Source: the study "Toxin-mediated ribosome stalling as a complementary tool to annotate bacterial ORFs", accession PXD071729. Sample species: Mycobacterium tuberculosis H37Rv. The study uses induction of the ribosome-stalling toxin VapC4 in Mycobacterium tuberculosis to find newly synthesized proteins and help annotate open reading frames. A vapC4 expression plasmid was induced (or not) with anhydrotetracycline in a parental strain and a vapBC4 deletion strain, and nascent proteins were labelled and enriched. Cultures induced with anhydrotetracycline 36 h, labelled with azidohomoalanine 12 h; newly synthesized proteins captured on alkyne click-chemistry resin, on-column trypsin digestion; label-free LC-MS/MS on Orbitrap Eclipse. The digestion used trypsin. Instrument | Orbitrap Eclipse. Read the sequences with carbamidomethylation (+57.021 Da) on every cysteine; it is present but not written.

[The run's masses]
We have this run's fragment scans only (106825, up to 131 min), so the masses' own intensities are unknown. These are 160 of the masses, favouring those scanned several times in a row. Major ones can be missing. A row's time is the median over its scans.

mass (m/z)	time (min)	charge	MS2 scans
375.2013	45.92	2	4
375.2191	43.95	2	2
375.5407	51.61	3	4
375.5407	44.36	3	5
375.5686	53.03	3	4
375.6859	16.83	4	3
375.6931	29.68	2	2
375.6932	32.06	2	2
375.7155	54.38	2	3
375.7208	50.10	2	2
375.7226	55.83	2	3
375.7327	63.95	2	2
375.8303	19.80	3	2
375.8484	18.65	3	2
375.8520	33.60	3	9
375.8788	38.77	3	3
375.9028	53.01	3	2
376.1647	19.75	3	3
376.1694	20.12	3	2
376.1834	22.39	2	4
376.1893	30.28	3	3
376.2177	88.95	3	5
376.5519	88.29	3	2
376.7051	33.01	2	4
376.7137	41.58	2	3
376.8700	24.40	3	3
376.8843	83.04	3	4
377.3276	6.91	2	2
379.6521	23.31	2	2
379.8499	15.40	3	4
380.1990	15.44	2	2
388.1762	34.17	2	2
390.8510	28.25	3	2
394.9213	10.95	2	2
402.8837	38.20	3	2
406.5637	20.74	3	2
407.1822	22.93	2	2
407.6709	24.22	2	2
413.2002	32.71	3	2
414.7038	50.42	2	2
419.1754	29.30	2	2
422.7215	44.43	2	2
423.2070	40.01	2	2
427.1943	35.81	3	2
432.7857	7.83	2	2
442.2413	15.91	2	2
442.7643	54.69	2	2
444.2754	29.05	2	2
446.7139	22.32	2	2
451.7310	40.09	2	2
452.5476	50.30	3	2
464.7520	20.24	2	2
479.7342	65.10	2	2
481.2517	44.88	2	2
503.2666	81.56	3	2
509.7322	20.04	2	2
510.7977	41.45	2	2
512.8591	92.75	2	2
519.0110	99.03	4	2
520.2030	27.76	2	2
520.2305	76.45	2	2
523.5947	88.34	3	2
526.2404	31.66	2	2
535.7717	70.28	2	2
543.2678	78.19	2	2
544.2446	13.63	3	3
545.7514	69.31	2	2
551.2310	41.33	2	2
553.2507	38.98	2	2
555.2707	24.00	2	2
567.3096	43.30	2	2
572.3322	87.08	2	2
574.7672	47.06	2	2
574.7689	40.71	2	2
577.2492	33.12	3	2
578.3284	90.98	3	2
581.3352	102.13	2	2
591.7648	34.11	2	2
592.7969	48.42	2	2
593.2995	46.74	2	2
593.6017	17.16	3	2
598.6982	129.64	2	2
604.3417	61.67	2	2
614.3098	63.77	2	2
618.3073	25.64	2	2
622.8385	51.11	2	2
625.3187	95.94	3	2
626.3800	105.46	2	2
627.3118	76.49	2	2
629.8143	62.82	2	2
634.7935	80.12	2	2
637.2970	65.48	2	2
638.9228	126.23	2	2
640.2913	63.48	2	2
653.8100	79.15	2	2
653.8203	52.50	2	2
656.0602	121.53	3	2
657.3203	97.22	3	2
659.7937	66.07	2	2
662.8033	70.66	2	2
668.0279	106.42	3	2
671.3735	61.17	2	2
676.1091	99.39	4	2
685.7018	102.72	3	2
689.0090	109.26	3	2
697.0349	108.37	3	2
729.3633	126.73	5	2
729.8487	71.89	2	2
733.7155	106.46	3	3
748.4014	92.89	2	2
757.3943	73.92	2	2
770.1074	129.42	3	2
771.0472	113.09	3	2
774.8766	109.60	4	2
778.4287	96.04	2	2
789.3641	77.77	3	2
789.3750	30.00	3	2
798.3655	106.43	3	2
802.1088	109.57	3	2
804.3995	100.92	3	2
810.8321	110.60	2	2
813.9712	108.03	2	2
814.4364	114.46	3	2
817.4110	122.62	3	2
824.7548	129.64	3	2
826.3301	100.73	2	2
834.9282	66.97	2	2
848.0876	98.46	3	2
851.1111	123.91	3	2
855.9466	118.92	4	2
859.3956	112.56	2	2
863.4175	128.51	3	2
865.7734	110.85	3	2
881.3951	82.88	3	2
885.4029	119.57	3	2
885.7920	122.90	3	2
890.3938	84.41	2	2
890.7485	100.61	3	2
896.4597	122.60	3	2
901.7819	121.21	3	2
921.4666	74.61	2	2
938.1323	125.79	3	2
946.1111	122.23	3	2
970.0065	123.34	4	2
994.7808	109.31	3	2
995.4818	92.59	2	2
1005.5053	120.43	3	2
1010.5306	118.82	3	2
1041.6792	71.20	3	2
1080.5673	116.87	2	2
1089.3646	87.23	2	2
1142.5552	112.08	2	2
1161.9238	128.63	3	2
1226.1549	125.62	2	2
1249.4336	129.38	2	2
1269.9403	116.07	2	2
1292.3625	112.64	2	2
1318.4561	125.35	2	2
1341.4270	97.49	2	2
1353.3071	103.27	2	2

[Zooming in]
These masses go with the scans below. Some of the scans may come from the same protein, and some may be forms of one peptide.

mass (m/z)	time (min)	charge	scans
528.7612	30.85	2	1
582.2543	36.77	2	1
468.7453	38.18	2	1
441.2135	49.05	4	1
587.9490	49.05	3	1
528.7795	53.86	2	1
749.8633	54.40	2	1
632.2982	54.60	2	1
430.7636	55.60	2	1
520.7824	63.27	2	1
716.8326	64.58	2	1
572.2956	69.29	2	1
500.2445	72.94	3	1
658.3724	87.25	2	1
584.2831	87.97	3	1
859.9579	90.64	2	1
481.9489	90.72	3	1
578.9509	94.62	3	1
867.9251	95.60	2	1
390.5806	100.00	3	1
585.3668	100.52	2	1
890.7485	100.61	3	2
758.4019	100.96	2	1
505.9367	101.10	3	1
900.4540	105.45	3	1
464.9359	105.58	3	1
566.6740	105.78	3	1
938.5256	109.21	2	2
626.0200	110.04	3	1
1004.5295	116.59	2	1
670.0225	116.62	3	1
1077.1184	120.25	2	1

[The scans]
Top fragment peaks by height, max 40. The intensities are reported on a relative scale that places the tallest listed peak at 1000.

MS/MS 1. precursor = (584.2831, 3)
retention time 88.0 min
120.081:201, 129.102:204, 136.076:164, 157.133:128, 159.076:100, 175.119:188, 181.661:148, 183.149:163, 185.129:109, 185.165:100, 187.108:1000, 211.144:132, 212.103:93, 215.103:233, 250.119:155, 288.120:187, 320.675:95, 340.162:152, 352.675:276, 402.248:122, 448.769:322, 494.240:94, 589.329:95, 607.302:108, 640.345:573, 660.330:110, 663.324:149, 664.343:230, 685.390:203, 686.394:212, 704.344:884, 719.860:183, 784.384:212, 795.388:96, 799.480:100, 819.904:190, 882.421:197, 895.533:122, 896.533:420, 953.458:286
Annotation:
mz,ion
187.108,a_2
704.344,y_6
640.345,y_6-CH4SO
352.675,y_6++
215.103,b_2
129.102,y_1-H2O
120.081,imm. F
288.120,SEA internal
340.162,PNQ internal
320.675,y_6-CH4SO++
Sequence: DVSEAAFDLVPNQAM(+15.99)K
Conf.: low, 60%
Next best: none of these (low, 40%)
Source protein: Putative acyl-[acyl-carrier-protein] desaturase DesA1 (desA1, P9WNZ7), if the peptide is right

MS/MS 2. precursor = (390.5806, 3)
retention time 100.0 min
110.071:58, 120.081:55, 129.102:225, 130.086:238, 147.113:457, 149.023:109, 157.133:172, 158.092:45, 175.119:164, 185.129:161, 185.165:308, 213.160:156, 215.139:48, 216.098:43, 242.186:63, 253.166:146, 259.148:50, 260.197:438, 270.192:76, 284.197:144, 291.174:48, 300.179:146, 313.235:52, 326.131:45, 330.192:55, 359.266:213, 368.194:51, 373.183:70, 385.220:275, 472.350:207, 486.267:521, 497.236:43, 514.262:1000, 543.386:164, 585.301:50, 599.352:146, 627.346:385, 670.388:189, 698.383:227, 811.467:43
Annotation:
mz,ion
514.262,b_4
486.267,a_4
147.113,y_1
260.197,y_2
627.346,b_5
185.165,LV-CO internal
385.220,b_3
130.086,y_1-NH3
698.383,b_6
129.102,y_1-H2O
359.266,y_3
472.350,y_4
670.388,a_6
157.133,LA-CO internal
543.386,y_5
185.129,LA internal
213.160,LV internal
253.166,b_2-NH3
599.352,a_5
284.197,ALV internal
270.192,b_2
242.186,y_2-H2O
368.194,b_3-NH3
497.236,b_4-NH3
811.467,b_7
Sequence: LRDELALVIK
Conf.: high, 99%
Next best: none
Source protein: Putative acyl-[acyl-carrier-protein] desaturase DesA1 (desA1, P9WNZ7)

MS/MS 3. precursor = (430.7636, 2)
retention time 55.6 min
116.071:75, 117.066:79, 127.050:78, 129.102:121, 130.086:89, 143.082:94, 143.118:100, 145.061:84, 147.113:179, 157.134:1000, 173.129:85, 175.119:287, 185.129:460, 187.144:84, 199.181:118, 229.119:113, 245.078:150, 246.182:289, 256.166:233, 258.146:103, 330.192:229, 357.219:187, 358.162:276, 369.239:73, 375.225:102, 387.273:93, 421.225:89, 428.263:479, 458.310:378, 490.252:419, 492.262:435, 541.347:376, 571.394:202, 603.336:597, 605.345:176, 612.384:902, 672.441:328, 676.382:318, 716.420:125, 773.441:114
Annotation:
mz,ion
458.310,y_4
672.441,y_6
175.119,y_1
571.394,y_5
387.273,y_3
Sequence: STTLAIVR
Conf.: fairly high, 90%
Next best: none
Source protein: Deoxyuridine 5'-triphosphate nucleotidohydrolase (dut, P9WNS5)
Looks chimeric with: SGLIDEVK, charge 2, m/z 430.74; its peaks: b_2 145.061, y_1 147.113, y_2 246.182, b_3 258.146, y_3 375.225, y_4 490.252, y_5 603.336, y_6 716.420, y_7 773.441

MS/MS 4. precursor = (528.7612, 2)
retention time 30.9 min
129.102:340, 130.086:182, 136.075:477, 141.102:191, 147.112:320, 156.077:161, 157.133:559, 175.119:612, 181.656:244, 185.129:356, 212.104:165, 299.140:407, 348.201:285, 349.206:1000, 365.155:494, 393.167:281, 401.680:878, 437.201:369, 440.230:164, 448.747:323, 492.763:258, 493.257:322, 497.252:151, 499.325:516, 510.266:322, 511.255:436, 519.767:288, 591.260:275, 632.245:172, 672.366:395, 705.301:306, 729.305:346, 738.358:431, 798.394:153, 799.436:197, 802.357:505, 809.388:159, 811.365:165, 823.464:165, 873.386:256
Annotation:
mz,ion
499.325,y_5
129.102,y_1-H2O
448.747,y_9++
147.112,y_1
799.436,y_8
130.086,y_1-NH3
440.230,y_9-NH3++
Sequence: CPNGEPGVVK
Conf.: fairly high, 90%
Next best: none
Source protein: DUF501 domain-containing protein (A4S10_01088, A0A066RVU5)
Looks chimeric with: AIAPNGPM(+15.99)DR, charge 2, m/z 529.26; its peaks: y_1 175.119, b_2 185.129, y_5 591.260, y_6 705.301, y_7 802.357, y_8 873.386

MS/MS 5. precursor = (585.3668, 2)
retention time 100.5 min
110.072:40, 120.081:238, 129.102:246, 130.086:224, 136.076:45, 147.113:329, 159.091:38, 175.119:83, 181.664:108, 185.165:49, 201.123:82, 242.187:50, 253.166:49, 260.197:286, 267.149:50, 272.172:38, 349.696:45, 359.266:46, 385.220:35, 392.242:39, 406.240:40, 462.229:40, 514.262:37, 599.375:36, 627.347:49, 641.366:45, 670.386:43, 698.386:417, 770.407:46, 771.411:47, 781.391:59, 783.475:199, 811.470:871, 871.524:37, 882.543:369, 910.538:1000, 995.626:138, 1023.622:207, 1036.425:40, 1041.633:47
The same neutral mass as scan 2, in a different charge state. Recurring here: that scan's b_3, b_4, b_5, b_6, b_7, y_1, y_2 and y_3.
Annotation:
mz,ion
910.538,b_8
811.470,b_7
698.386,b_6
882.543,a_8
147.113,y_1
260.197,y_2
129.102,y_1-H2O
130.086,y_1-NH3
1023.622,b_9
783.475,a_7
995.626,a_9
242.187,y_2-H2O
627.347,b_5
253.166,b_2-NH3
359.266,y_3
349.696,b_6++
670.386,a_6
406.240,b_7++
514.262,b_4
385.220,b_3
Sequence: LRDELALVIK
Conf.: high, 99%
Next best: none
Source protein: Putative acyl-[acyl-carrier-protein] desaturase DesA1 (desA1, P9WNZ7)

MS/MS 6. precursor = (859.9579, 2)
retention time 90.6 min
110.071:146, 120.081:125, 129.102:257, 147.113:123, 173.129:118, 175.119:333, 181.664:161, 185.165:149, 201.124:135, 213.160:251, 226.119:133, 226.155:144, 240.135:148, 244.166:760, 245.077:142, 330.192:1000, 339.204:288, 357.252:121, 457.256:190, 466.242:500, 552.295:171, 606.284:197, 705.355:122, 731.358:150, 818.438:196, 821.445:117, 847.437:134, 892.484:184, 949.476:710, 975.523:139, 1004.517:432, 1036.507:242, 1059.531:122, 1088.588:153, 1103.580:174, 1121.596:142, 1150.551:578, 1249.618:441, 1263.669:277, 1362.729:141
Annotation:
mz,ion
949.476,y_9
1150.551,y_11
466.242,y_4
1249.618,y_12
175.119,y_1
339.204,b_4-H2O
129.102,a_2
1036.507,y_10
Sequence: VGLSIVNSPGTIDAGYR
Conf.: fairly high, 90%
Next best: none
Source protein: Deoxyuridine 5'-triphosphate nucleotidohydrolase (dut, P9WNS5)

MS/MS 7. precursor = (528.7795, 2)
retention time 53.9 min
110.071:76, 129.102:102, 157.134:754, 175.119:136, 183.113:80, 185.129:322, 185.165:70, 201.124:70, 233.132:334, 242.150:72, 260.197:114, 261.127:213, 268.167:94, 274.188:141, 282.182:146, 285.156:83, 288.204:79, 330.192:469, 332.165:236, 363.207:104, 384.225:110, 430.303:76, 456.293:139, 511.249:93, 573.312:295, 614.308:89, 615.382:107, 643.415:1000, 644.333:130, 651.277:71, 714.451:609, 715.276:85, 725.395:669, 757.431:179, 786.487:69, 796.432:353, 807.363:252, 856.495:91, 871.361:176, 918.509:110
Annotation:
mz,ion
725.395,y_7
796.432,y_8
233.132,a_2
332.165,b_3
261.127,b_2
282.182,IAP internal
456.293,y_4
175.119,y_1
268.167,b_3-CH4SO
Sequence: M(+15.99)IAPGDIAPR
Conf.: fairly high, 90%
Next best: none
Source protein: Toxin Rv0299 (Rv0299, O07226)

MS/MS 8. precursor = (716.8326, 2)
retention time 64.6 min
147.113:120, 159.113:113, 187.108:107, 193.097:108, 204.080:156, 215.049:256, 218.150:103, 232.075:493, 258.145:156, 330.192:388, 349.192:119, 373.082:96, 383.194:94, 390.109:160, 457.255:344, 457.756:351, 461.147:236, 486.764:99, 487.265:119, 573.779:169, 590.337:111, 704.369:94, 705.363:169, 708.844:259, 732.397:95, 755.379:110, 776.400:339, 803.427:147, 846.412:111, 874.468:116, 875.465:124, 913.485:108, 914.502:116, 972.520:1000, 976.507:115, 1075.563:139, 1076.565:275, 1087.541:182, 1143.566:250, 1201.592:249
Annotation:
mz,ion
972.520,y_9
232.075,b_2
776.400,y_7
1201.592,y_11
461.147,b_4
1087.541,y_10
705.363,y_6
390.109,CND internal
204.080,a_2
875.465,y_8
147.113,y_1
349.192,y_3
487.265,y_9++ isotope
590.337,y_5
218.150,y_2
486.764,y_9++
383.194,DPVA internal
Sequence: ACNDPVADQLMAK
Conf.: high, 99%
Next best: none
Source protein: Putative acyl-[acyl-carrier-protein] desaturase DesA1 (desA1, P9WNZ7)

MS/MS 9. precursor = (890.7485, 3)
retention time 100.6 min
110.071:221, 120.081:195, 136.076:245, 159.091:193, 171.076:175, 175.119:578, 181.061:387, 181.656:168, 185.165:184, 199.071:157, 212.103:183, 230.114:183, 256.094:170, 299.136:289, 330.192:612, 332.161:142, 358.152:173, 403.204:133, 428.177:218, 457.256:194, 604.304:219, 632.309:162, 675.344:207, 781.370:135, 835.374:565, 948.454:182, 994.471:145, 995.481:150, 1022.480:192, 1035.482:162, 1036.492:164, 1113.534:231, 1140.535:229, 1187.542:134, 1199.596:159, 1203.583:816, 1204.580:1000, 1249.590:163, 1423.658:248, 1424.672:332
Annotation:
mz,ion
1204.580,y_11 isotope
1203.583,y_11
175.119,y_1
835.374,y_7
1424.672,y_13 isotope
1423.658,y_13
136.076,imm. Y
110.071,imm. H
604.304,y_5
428.177,b_5-H2O
675.344,y_6
120.081,imm. F
212.103,GAT-H2O internal
230.114,GAT internal
948.454,y_8
358.152,GYH internal
256.094,b_3-H2O
1036.492,y_9 isotope
1035.482,y_9
199.071,b_2-H2O
332.161,PSF internal
Sequence: ESGATPSFLGYHGYPASICASINDR
Conf.: fairly high, 90%
Next best: none
Source protein: Methionine aminopeptidase 1 (map-1, P9WK21)

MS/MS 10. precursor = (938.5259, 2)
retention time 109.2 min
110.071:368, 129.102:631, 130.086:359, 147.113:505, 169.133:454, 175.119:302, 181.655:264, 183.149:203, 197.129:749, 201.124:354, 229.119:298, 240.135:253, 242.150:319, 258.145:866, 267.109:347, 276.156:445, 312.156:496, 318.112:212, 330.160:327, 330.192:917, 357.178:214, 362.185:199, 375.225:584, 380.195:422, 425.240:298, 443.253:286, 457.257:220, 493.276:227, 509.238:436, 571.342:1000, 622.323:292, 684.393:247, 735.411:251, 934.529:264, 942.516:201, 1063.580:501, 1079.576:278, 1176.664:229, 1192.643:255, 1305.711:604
Annotation:
mz,ion
571.342,y_5
258.145,y_2-H2O
197.129,b_2-H2O
129.102,y_1-H2O
1305.711,b_11
375.225,y_3
147.113,y_1
1063.580,b_9
312.156,b_3-H2O
276.156,y_2
509.238,HELE internal
380.195,LHE internal
110.071,imm. H
130.086,y_1-NH3
201.124,DL-CO internal
267.109,HE internal
242.150,LQ internal
425.240,b_4-H2O
229.119,DL internal
443.253,b_4
1079.576,y_9
934.529,b_8
684.393,b_6
1176.664,b_10
493.276,LLHE internal
357.178,DLQ internal
942.516,y_8
362.185,LHE-H2O internal
Sequence: LTDLQLLHELEPVVEK
Conf.: high, 99%
Next best: none
Source protein: Putative acyl-[acyl-carrier-protein] desaturase DesA1 (desA1, P9WNZ7)

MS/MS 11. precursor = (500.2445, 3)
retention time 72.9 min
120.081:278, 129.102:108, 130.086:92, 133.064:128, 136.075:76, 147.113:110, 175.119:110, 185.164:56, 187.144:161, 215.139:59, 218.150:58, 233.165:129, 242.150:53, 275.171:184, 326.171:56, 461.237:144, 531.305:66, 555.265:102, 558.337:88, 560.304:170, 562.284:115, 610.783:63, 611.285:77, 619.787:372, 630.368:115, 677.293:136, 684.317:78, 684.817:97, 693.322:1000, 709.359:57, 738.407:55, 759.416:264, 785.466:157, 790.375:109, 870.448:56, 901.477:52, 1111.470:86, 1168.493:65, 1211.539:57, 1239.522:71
Annotation:
mz,ion
693.322,y_12++
619.787,y_11++
120.081,imm. F
275.171,y_3
461.237,y_5
233.165,a_2
562.284,y_6
147.113,y_1
790.375,b_6
129.102,y_1-H2O
555.265,y_10++
684.817,y_12-H2O++ isotope
130.086,y_1-NH3
684.317,y_12-H2O++
611.285,y_11-H2O++ isotope
610.783,y_11-H2O++
218.150,y_2
709.359,y_7
Sequence: IFEREDFTGEGAK
Conf.: high, 99%
Next best: none
Source protein: Putative acyl-[acyl-carrier-protein] desaturase DesA1 (desA1, P9WNZ7)

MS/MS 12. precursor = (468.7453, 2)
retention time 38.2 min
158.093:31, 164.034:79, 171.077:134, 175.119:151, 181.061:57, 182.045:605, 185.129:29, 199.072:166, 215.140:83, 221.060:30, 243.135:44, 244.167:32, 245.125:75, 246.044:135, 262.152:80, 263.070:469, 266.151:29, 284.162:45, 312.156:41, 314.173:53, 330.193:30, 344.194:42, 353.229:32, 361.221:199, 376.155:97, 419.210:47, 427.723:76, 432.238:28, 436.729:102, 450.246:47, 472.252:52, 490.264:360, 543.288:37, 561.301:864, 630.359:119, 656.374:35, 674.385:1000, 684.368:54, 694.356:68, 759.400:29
Annotation:
mz,ion
175.119,y_1
630.359,y_6-CH4SO
215.140,a_2
694.356,y_6
243.135,b_2
158.093,y_1-NH3
759.400,y_7-CH4SO
Sequence: LETTGLM(+15.99)R
Conf.: fairly high, 90%
Next best: none
Source protein: DUF501 domain-containing protein (A4S10_01088, A0A066RVU5)
Looks chimeric with: DM(+15.99)LAEVSR, charge 2, m/z 468.73; its peaks: y_2 262.152, b_2 263.070, y_3 361.221, b_3 376.155, y_4 490.264, y_5 561.301, y_6 674.385

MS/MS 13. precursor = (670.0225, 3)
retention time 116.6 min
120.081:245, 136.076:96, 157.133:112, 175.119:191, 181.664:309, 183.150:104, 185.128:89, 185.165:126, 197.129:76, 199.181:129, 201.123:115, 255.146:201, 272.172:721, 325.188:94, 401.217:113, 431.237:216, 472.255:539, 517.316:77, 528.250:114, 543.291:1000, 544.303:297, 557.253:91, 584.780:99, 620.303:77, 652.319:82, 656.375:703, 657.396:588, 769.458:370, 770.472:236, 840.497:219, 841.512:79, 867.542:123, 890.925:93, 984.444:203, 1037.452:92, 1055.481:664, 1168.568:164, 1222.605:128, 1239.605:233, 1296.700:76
Annotation:
mz,ion
543.291,y_5
272.172,y_2
656.375,y_6
1055.481,b_11
472.255,y_4
769.458,y_7
120.081,imm. F
1239.605,b_13
840.497,y_8
984.444,b_10
255.146,y_2-NH3
175.119,y_1
1168.568,b_12
401.217,y_3
157.133,AL-CO internal
325.188,b_4
185.128,AL internal
Sequence: GPGLNPFGDEALALLAAEPR
Conf.: high, 99%
Next best: none
Source protein: DUF501 domain-containing protein (A4S10_01088, A0A066RVU5)

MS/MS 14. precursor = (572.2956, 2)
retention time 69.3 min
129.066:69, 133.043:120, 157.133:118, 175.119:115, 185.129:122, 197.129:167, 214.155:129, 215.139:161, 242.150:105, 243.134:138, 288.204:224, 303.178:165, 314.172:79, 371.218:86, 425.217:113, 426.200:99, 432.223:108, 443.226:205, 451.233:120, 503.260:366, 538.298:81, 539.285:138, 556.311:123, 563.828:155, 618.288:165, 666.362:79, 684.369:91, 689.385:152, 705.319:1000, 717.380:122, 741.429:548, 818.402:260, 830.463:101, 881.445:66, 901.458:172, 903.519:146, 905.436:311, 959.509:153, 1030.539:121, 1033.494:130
Annotation:
mz,ion
741.429,y_7
288.204,y_2
901.458,y_8
215.139,a_2
243.134,b_2
556.311,y_5-NH3
133.043,imm. C(cam)
451.233,y_8++
175.119,y_1
371.218,y_7++
Sequence: LECPAGLDLR
Conf.: fairly high, 90%
Next best: none
Source protein: Protein Rv0740 (Rv0740, O53803)
Looks chimeric with: QISNLQQSISDAEQR, charge 3, m/z 572.96; its peaks: b_2 242.150, y_2 303.178, y_3 432.223, b_4 443.226, y_4 503.260, y_5 618.288, b_6 684.369, y_6 705.319, y_7 818.402, y_8 905.436, y_9 1033.494

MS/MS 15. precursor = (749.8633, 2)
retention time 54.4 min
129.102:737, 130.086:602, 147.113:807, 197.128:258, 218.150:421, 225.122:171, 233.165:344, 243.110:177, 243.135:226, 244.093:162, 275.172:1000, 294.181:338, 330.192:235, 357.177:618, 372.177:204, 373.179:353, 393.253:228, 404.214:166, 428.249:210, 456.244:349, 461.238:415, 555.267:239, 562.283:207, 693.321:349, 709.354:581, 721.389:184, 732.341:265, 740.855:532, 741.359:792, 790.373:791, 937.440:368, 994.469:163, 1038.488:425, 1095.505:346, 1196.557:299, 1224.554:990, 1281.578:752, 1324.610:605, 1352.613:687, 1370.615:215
The same neutral mass as scan 11, in a different charge state, but 19 min earlier. Recurring here: scan 11's y_1, y_2, y_3, y_5, y_6, y_7, y_10++ and y_12++.
Annotation:
mz,ion
275.172,y_3
1224.554,b_10
147.113,y_1
741.359,precursor-H2O++ isotope
790.373,b_6
1281.578,b_11
129.102,y_1-H2O
1352.613,b_12
1324.610,a_12
130.086,y_1-NH3
709.354,y_7
740.855,precursor-H2O++
1038.488,b_8
218.150,y_2
461.238,y_5
937.440,b_7
693.321,y_12++
1095.505,b_9
233.165,a_2
1196.557,a_10
555.267,y_10++
562.283,y_6
404.214,y_4
244.093,GEG internal
Sequence: IFEREDFTGEGAK
Conf.: high, 99%
Next best: none
Source protein: Putative acyl-[acyl-carrier-protein] desaturase DesA1 (desA1, P9WNZ7)

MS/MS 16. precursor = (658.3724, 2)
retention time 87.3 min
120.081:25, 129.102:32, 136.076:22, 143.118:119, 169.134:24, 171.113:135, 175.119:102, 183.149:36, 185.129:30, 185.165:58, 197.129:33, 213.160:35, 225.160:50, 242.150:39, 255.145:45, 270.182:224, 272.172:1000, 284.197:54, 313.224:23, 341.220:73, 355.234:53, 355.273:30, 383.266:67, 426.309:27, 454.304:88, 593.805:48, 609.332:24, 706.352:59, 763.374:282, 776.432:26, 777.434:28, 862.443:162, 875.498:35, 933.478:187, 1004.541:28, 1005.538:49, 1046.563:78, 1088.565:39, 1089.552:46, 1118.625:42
Annotation:
mz,ion
272.172,y_2
763.374,y_7
270.182,b_3
933.478,y_9
862.443,y_8
171.113,b_2
143.118,a_2
175.119,y_1
454.304,b_5
1046.563,y_10
341.220,IAVG internal
383.266,b_4
706.352,y_6
185.165,VI-CO internal
284.197,VIA internal
255.145,y_2-NH3
213.160,VI internal
185.129,IA internal
355.273,a_4
426.309,a_5
136.076,imm. Y
Sequence: AVVIAVGGVYDPR
Conf.: high, 99%
Next best: none
Source protein: Putative acyl-[acyl-carrier-protein] desaturase DesA1 (desA1, P9WNZ7)

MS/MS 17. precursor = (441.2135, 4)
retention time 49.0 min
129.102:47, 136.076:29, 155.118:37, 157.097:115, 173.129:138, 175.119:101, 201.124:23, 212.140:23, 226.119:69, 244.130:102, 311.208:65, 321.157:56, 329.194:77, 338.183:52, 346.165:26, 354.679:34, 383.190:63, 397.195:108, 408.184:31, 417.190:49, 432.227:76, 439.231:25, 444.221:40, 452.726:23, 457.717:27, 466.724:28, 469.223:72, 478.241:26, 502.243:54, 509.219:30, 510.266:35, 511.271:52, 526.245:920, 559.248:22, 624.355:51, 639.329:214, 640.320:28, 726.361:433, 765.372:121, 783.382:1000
Annotation:
mz,ion
175.119,y_1
329.194,y_3
502.243,b_9++
417.190,b_7++
444.221,y_4
408.184,b_7-H2O++
466.724,b_8++
457.717,b_8-H2O++
559.248,y_5
Sequence: AAHWEHTVAVTDDGPR
Conf.: fairly high, 90%
Next best: none
Source protein: Methionine aminopeptidase 1 (map-1, P9WK21)
Looks chimeric with: VGSIGMYR, charge 2, m/z 441.73; its peaks: b_2 157.097, b_3 244.130, y_2 338.183, y_3 469.223, y_4 526.245, y_5 639.329, y_6 726.361, y_7 783.382

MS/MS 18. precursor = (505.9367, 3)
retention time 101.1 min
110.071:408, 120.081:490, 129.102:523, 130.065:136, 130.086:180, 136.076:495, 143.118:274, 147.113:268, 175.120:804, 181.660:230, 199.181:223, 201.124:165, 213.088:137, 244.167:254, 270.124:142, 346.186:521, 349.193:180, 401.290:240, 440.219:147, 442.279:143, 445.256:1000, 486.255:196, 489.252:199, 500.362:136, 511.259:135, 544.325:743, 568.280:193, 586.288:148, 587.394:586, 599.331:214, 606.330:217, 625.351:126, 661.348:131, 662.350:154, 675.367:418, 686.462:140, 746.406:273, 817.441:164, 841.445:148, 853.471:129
Annotation:
mz,ion
445.256,y_4
175.120,y_1
544.325,y_5
346.186,y_3
675.367,y_6
746.406,y_7
568.280,b_6-H2O
201.124,SL internal
817.441,y_8
586.288,b_6
841.445,b_9
440.219,b_4-H2O
511.259,b_5-H2O
Sequence: ESLQAGIAAMVVGNR
Conf.: high, 99%
Next best: none
Source protein: Methionine aminopeptidase 1 (map-1, P9WK21)

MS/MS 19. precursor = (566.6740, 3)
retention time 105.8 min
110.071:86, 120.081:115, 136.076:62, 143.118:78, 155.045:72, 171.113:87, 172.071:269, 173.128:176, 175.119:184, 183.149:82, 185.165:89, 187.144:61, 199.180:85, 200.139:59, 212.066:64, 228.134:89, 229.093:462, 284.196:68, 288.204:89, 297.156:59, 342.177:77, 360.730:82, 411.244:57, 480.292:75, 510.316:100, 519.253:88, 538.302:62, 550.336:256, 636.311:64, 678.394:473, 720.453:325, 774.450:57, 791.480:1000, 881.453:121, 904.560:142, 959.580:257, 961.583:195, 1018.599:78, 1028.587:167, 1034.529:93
Annotation:
mz,ion
791.480,y_7
720.453,y_6
959.580,y_9
175.119,y_1
510.316,y_4
228.134,IN internal
171.113,b_2
110.071,imm. H
360.730,y_6++
143.118,a_2
480.292,y_9++
284.196,b_3
200.139,IN-CO internal
411.244,y_3
774.450,y_7-NH3
Sequence: VALINLDPAAPIVVHR
Conf.: high, 99%
Next best: none
Source protein: Deoxyuridine 5'-triphosphate nucleotidohydrolase (dut, P9WNS5)
Looks chimeric with: NGGILQYVLR, charge 2, m/z 566.83; its peaks: b_2 172.071, b_3 229.093, y_2 288.204, b_4 342.177, y_4 550.336, y_5 678.394, y_7 904.560, y_8 961.583, y_9 1018.599

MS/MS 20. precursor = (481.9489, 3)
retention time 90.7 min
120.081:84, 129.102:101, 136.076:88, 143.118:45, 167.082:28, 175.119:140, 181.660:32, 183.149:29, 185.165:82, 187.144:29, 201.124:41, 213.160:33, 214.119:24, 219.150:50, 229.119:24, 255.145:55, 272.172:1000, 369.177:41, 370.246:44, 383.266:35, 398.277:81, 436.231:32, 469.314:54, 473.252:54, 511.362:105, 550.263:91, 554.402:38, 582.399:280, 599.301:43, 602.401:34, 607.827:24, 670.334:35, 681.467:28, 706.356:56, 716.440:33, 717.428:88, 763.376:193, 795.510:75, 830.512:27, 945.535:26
Compared with scan 16, this peptide measures about 128.09 Da heavier. Shared peaks include scan 16's y_1, y_2, y_6 and y_7. Moved by the same mass: that scan's b_3 to 398.277 (b_4 here), b_4 to 511.362 (b_5 here), b_5 to 582.399 (b_6 here).
Annotation:
mz,ion
272.172,y_2
582.399,b_6
763.376,y_7
175.119,y_1
511.362,b_5
550.263,y_4
136.076,imm. Y
398.277,b_4
795.510,b_9
706.356,y_6
255.145,y_2-NH3
554.402,a_6
383.266,AVVI internal
681.467,b_7
214.119,VGG internal
Sequence: KAVVIAVGGVYDPR
Conf.: high, 99%
Next best: none
Source protein: Putative acyl-[acyl-carrier-protein] desaturase DesA1 (desA1, P9WNZ7)
Looks chimeric with: LVEGTDLDSVLKR, charge 3, m/z 482.27; its peaks: b_2 213.160, y_5 602.401, y_6 717.428, y_7 830.512, y_8 945.535

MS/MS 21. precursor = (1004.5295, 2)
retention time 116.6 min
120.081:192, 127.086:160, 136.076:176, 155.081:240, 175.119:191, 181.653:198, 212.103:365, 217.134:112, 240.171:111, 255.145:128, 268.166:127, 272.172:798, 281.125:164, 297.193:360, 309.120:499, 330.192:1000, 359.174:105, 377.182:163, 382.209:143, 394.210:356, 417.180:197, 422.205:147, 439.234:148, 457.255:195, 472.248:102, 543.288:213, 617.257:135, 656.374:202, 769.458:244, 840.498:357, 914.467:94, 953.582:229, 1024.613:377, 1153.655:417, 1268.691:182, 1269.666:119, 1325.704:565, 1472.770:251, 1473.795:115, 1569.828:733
Same neutral mass as scan 13, at another charge and at about the same time. The peaks in common include that scan's y_1, y_2, y_4, y_5, y_6, y_7 and y_8.
Annotation:
mz,ion
272.172,y_2
1569.828,y_15
1325.704,y_13
1153.655,y_11
1024.613,y_10
212.103,b_3
840.498,y_8
1472.770,y_14
769.458,y_7
155.081,b_2
953.582,y_9
543.288,y_5
656.374,y_6
417.180,PFGD internal
120.081,imm. F
175.119,y_1
1268.691,y_12
127.086,a_2
439.234,b_5
422.205,b_5-NH3
382.209,PGLN internal
617.257,PFGDEA internal
255.145,y_2-NH3
268.166,PGL internal
359.174,NPF internal
472.248,y_4
Sequence: GPGLNPFGDEALALLAAEPR
Conf.: high, 99%
Next best: none
Source protein: DUF501 domain-containing protein (A4S10_01088, A0A066RVU5)

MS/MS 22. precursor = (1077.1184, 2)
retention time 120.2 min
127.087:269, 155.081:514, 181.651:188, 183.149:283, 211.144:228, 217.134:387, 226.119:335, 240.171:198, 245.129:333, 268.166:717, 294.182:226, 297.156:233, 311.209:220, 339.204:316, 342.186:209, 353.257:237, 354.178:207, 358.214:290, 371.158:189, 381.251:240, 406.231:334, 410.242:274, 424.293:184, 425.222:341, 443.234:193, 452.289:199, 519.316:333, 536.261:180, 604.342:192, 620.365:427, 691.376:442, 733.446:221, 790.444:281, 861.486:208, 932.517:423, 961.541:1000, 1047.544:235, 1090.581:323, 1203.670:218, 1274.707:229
Annotation:
mz,ion
961.541,y_9
268.166,b_3
155.081,b_2
620.365,y_6
406.231,y_4
519.316,y_5
1090.581,y_10
183.149,PL-CO internal
127.087,a_2
381.251,b_4
353.257,a_4
1274.707,y_12
211.144,PL internal
733.446,y_7
1203.670,y_11
342.186,PML internal
452.289,b_5
240.171,a_3
443.234,PMLT internal
424.293,a_5
Sequence: GPLLAAGSVLAIEPMLTLGTTK
Conf.: high, 99%
Next best: none
Source protein: Methionine aminopeptidase 1 (map-1, P9WK21)

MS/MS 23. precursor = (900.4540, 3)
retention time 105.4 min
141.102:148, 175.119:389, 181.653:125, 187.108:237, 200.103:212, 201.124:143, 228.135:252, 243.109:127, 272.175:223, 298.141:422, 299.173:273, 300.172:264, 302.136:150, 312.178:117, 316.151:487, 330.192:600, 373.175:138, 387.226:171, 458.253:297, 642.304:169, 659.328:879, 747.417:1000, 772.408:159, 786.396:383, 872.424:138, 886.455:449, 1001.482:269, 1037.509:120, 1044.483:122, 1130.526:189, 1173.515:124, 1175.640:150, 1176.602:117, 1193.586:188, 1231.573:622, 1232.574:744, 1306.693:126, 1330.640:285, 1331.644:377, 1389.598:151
Annotation:
mz,ion
659.328,y_5
1232.574,y_10 isotope
1231.573,y_10
316.151,b_3
886.455,y_7
298.141,b_3-H2O
175.119,y_1
1331.644,y_11 isotope
1330.640,y_11
299.173,VAQ internal
1001.482,y_8
1130.526,y_9
642.304,y_5-NH3
772.408,y_6
302.136,SDV internal
201.124,b_2
373.175,SDVA internal
312.178,y_2
Sequence: LSDVAQVAMVQNLVTEDNLPSYHR
Conf.: fairly high, 90%
Next best: none
Source protein: Putative acyl-[acyl-carrier-protein] desaturase DesA1 (desA1, P9WNZ7)

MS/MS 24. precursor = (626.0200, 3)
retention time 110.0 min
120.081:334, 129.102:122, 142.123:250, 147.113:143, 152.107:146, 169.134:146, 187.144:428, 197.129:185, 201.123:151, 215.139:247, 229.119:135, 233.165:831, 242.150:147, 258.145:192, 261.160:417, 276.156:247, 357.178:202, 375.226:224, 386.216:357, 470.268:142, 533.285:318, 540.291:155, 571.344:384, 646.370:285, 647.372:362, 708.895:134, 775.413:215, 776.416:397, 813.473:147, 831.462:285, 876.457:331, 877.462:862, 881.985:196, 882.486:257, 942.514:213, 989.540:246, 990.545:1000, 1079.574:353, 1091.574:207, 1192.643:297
The same neutral mass as scan 10, at another charge. Shared peaks include scan 10's y_1, y_2, y_3, y_5, y_8 and y_9.
Annotation:
mz,ion
187.144,a_2
571.344,y_5
1079.574,y_9
831.462,y_14++
882.486,y_15++ isotope
276.156,y_2
215.139,b_2
375.226,y_3
942.514,y_8
357.178,DLQ internal
881.985,y_15++
258.145,y_2-H2O
197.129,b_2-H2O
540.291,y_9++
813.473,y_7
147.113,y_1
708.895,y_12-NH3++
129.102,y_1-H2O
Sequence: LTDLQLLHELEPVVEK
Conf.: high, 99%
Next best: none
Source protein: Putative acyl-[acyl-carrier-protein] desaturase DesA1 (desA1, P9WNZ7)
Looks chimeric with: FILTEIFPGGR, charge 2, m/z 625.35; its peaks: b_2 261.160, y_4 386.216, y_5 533.285, y_6 646.370, y_7 775.413, y_8 876.457, y_9 989.540

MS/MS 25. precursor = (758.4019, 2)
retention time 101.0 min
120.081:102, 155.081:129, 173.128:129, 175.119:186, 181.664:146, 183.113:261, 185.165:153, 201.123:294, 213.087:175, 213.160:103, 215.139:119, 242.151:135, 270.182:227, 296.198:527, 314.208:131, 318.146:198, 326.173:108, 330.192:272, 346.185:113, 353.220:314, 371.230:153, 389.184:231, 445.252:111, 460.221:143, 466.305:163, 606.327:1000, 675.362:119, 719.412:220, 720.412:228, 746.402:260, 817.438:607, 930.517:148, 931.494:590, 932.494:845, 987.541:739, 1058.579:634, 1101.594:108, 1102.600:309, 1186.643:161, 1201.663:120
The same neutral mass as scan 18, at another charge and at about the same time. The peaks in common include that scan's y_1, y_3, y_4, y_6, y_7 and y_8.
Annotation:
mz,ion
987.541,y_10
1058.579,y_11
817.438,y_8
746.402,y_7
175.119,y_1
1186.643,y_12
930.517,y_9
242.151,AGI internal
675.362,y_6
346.185,y_3
445.252,y_4
Sequence: ESLQAGIAAMVVGNR
Conf.: high, 99%
Next best: none
Source protein: Methionine aminopeptidase 1 (map-1, P9WK21)
Looks chimeric with: VTIVGLPDIPGYAAK, charge 2, m/z 757.44; its peaks: b_2 201.123, b_3 314.208, y_6 606.327, y_7 719.412, y_9 931.494, y_11 1101.594

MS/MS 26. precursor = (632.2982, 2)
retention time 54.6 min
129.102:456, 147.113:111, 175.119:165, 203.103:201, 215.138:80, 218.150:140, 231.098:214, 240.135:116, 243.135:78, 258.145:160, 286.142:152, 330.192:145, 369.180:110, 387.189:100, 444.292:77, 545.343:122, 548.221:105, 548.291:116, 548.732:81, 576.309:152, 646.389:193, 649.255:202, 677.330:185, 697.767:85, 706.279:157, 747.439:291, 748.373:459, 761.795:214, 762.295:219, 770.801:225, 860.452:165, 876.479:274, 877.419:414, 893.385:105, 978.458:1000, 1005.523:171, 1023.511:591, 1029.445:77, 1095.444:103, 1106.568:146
Annotation:
mz,ion
978.458,y_9
748.373,y_7
129.102,y_1-H2O
877.419,y_8
677.330,y_6
258.145,a_3
286.142,b_3
218.150,y_2
548.291,y_5
147.113,y_1
369.180,b_4-H2O
387.189,b_4
Sequence: DGITEAECGIAK
Conf.: high, 99%
Next best: none
Source protein: Polyribonucleotide nucleotidyltransferase (gpsI, A0A655IDY8) (or a close relative)
Looks chimeric with: GVTEETTTGVLR, charge 2, m/z 631.83; its peaks: y_1 175.119, y_4 444.292, y_5 545.343, y_6 646.389, y_7 747.439, y_8 876.479, y_9 1005.523, y_10 1106.568

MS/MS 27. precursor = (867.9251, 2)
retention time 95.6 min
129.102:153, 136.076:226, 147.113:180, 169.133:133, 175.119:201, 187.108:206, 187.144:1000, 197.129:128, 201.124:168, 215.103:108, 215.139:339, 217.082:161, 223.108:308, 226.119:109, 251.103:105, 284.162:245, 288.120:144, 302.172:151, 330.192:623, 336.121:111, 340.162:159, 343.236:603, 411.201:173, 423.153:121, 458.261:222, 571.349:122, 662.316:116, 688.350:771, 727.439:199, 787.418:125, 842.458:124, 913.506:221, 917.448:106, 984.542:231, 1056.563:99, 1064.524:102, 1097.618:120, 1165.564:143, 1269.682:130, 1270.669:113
Annotation:
mz,ion
688.350,y_6
187.108,a_2
147.113,y_1
129.102,y_1-H2O
787.418,y_7
215.103,b_2
Sequence: DVSEAAFDLVPNQAMK
Conf.: fairly high, 90%
Next best: none
Source protein: Putative acyl-[acyl-carrier-protein] desaturase DesA1 (desA1, P9WNZ7)

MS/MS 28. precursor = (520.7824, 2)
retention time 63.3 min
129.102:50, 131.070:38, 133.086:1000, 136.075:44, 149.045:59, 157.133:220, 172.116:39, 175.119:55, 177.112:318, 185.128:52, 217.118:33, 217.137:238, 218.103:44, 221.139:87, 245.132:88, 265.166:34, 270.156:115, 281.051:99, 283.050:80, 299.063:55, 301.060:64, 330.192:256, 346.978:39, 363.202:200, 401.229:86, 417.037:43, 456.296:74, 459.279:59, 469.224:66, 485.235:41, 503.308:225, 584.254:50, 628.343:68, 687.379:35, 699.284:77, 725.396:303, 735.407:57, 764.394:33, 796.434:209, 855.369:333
Compared with scan 7, this peptide measures about 15.99 Da lighter. The peaks in common include scan 7's y_1, y_4, y_7 and y_8. Shifted by that mass: scan 7's b_2 to 245.132.
Annotation:
mz,ion
725.396,y_7
217.137,a_2
796.434,y_8
363.202,y_7++
245.132,b_2
456.296,y_4
628.343,y_6
175.119,y_1
Sequence: MIAPGDIAPR
Conf.: high, 99%
Next best: none
Source protein: Toxin Rv0299 (Rv0299, O07226)

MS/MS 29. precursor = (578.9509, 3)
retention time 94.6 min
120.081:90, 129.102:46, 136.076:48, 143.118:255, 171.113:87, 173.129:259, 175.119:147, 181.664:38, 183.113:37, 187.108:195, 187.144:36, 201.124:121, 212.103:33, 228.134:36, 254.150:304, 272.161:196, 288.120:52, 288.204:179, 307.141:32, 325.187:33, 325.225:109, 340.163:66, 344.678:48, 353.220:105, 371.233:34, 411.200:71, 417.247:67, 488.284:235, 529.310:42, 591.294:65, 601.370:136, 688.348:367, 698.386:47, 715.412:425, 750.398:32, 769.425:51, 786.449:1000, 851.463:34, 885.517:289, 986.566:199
Annotation:
mz,ion
688.348,y_6
187.108,a_2
120.081,imm. F
591.294,y_5
344.678,y_6++
129.102,y_1-H2O
Sequence: DVSEAAFDLVPNQAMK
Conf.: low, 60%
Next best: none of these (low, 40%)
Source protein: Putative acyl-[acyl-carrier-protein] desaturase DesA1 (desA1, P9WNZ7), if the peptide is right
Looks chimeric with: GLTVANLAELR, charge 2, m/z 578.84; its peaks: b_2 171.113, y_1 175.119, b_3 272.161, y_2 288.204, y_3 417.247, y_4 488.284, y_5 601.370, y_6 715.412, y_7 786.449, y_8 885.517, y_9 986.566

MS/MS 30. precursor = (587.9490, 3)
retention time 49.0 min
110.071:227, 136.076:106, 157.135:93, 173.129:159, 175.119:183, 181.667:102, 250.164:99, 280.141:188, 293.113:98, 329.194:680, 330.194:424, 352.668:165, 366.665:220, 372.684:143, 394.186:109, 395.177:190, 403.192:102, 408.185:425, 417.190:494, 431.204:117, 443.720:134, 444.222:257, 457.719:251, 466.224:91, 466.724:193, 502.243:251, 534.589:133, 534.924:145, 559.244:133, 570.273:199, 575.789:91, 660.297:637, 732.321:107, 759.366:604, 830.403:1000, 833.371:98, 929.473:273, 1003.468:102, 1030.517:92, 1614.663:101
The same neutral mass as scan 17, at another charge and at about the same time. Recurring here: scan 17's b_7++, b_8++, b_9++, y_1, y_3, y_4 and y_5.
Annotation:
mz,ion
830.403,y_8
329.194,y_3
660.297,y_6
759.366,y_7
417.190,b_7++
408.185,b_7-H2O++
929.473,y_9
444.222,y_4
502.243,b_9++
457.719,b_8-H2O++
110.071,imm. H
366.665,b_6++
466.724,b_8++
280.141,b_3
175.119,y_1
559.244,y_5
732.321,b_6
833.371,b_7
1030.517,y_10
466.224,b_4
Sequence: AAHWEHTVAVTDDGPR
Conf.: high, 99%
Next best: none
Source protein: Methionine aminopeptidase 1 (map-1, P9WK21)

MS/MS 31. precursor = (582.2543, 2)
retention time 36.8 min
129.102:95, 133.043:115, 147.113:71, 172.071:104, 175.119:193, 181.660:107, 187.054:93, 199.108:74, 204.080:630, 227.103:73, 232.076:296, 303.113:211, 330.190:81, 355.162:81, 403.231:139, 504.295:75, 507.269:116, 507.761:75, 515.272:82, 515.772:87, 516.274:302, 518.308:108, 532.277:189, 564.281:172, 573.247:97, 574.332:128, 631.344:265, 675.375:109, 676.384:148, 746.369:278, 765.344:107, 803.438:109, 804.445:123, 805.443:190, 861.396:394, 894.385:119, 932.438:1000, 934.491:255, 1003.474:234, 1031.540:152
Annotation:
mz,ion
932.438,y_8
204.080,a_2
861.396,y_7
232.076,b_2
746.369,y_6
631.344,y_5
1003.474,y_9
303.113,b_3
175.119,y_1
532.277,y_4
403.231,y_3
133.043,a_1
573.247,precursor-H2O++
Sequence: CAADDVEVER
Conf.: high, 99%
Next best: none
Source protein: Polyribonucleotide nucleotidyltransferase (gpsI, A0A655IDY8) (or a close relative)

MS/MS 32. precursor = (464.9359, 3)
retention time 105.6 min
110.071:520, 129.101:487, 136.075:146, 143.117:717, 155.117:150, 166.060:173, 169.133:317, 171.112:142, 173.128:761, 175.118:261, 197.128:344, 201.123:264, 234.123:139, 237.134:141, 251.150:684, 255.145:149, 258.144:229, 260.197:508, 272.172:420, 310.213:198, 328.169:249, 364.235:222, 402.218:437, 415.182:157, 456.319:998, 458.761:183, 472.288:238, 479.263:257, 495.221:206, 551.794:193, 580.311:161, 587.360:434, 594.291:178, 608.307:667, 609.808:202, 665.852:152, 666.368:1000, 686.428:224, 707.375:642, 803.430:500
Annotation:
mz,ion
456.319,y_4
251.150,b_2
608.307,b_5
707.375,b_6
110.071,imm. H
260.197,y_2
129.101,y_1-H2O
587.360,y_5
479.263,b_4
328.169,VMP internal
686.428,y_6
364.235,b_3
495.221,HLDE internal
310.213,PVL internal
580.311,a_5
Sequence: IHLDEVVMPVLK
Conf.: high, 99%
Next best: none
Source protein: Putative acyl-[acyl-carrier-protein] desaturase DesA1 (desA1, P9WNZ7)
Looks chimeric with: GLSIGVLDADIHGHSIPR, charge 4, m/z 465.01; its peaks: b_2 171.112, y_1 175.118, b_3 258.144, y_2 272.172, y_4 472.288, y_6 666.368, y_7 803.430

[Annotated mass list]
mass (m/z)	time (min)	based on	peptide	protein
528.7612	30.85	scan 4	CPNGEPGVVK	DUF501 domain-containing protein (A0A066RVU5)
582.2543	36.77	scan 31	CAADDVEVER	gpsI (or a close relative)
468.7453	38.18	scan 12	LETTGLM(+15.99)R	DUF501 domain-containing protein (A0A066RVU5)
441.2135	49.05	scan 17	AAHWEHTVAVTDDGPR	map-1
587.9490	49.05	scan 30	AAHWEHTVAVTDDGPR	map-1
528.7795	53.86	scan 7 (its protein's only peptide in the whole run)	M(+15.99)IAPGDIAPR	Rv0299 (rests on one peptide)
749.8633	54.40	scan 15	IFEREDFTGEGAK	desA1
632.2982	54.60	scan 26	DGITEAECGIAK	gpsI (or a close relative)
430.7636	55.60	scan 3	STTLAIVR	dut
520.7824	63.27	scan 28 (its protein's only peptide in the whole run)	MIAPGDIAPR	Rv0299 (rests on one peptide)
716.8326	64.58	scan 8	ACNDPVADQLMAK	desA1
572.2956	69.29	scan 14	LECPAGLDLR	Rv0740
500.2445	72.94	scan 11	IFEREDFTGEGAK	desA1
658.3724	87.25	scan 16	AVVIAVGGVYDPR	desA1
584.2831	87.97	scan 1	DVSEAAFDLVPNQAM(+15.99)K (uncertain)	desA1, if the peptide is right
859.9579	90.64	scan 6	VGLSIVNSPGTIDAGYR	dut
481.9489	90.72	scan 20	KAVVIAVGGVYDPR	desA1
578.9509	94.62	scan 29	DVSEAAFDLVPNQAMK (uncertain)	desA1, if the peptide is right
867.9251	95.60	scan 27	DVSEAAFDLVPNQAMK	desA1
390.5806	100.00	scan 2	LRDELALVIK	desA1
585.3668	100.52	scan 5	LRDELALVIK	desA1
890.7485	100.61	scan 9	ESGATPSFLGYHGYPASICASINDR	map-1
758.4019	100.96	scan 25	ESLQAGIAAMVVGNR	map-1
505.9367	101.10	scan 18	ESLQAGIAAMVVGNR	map-1
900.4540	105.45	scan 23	LSDVAQVAMVQNLVTEDNLPSYHR	desA1
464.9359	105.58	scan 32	IHLDEVVMPVLK	desA1
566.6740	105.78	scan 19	VALINLDPAAPIVVHR	dut
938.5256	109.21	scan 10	LTDLQLLHELEPVVEK	desA1
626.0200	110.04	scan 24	LTDLQLLHELEPVVEK	desA1
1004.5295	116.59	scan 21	GPGLNPFGDEALALLAAEPR	DUF501 domain-containing protein (A0A066RVU5)
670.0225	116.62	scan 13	GPGLNPFGDEALALLAAEPR	DUF501 domain-containing protein (A0A066RVU5)
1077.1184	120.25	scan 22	GPLLAAGSVLAIEPMLTLGTTK	map-1

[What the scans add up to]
- Scans 2, 5, 8, 10, 11, 15, 16, 20, 23, 24, 27 and 32: 9 peptides of Putative acyl-[acyl-carrier-protein] desaturase DesA1 (desA1, P9WNZ7). These scans cover residues 5-20, 61-84, 180-192, 206-221, 243-268 and 272-294 of its 338 residues. Scans 1 and 29 may belong here too.
- Scans 3, 6 and 19: 3 peptides of Deoxyuridine 5'-triphosphate nucleotidohydrolase (dut, P9WNS5). These scans cover residues 2-9, 71-87 and 92-107 of its 154 residues.
- Scans 4, 12, 13 and 21: 3 peptides of DUF501 domain-containing protein (A4S10_01088, A0A066RVU5). These scans cover residues 28-37, 66-73 and 133-152 of its 163 residues.
- Scans 9, 17, 18, 22, 25 and 30: 4 peptides of Methionine aminopeptidase 1 (map-1, P9WK21). These scans cover residues 61-85, 140-154, 207-228 and 246-261 of its 266 residues.
- Scans 26 and 31: 2 peptides of Polyribonucleotide nucleotidyltransferase (gpsI, A0A655IDY8). These scans cover residues 804-813 and 1023-1034 of its 1118 residues. Each could also come from a close relative.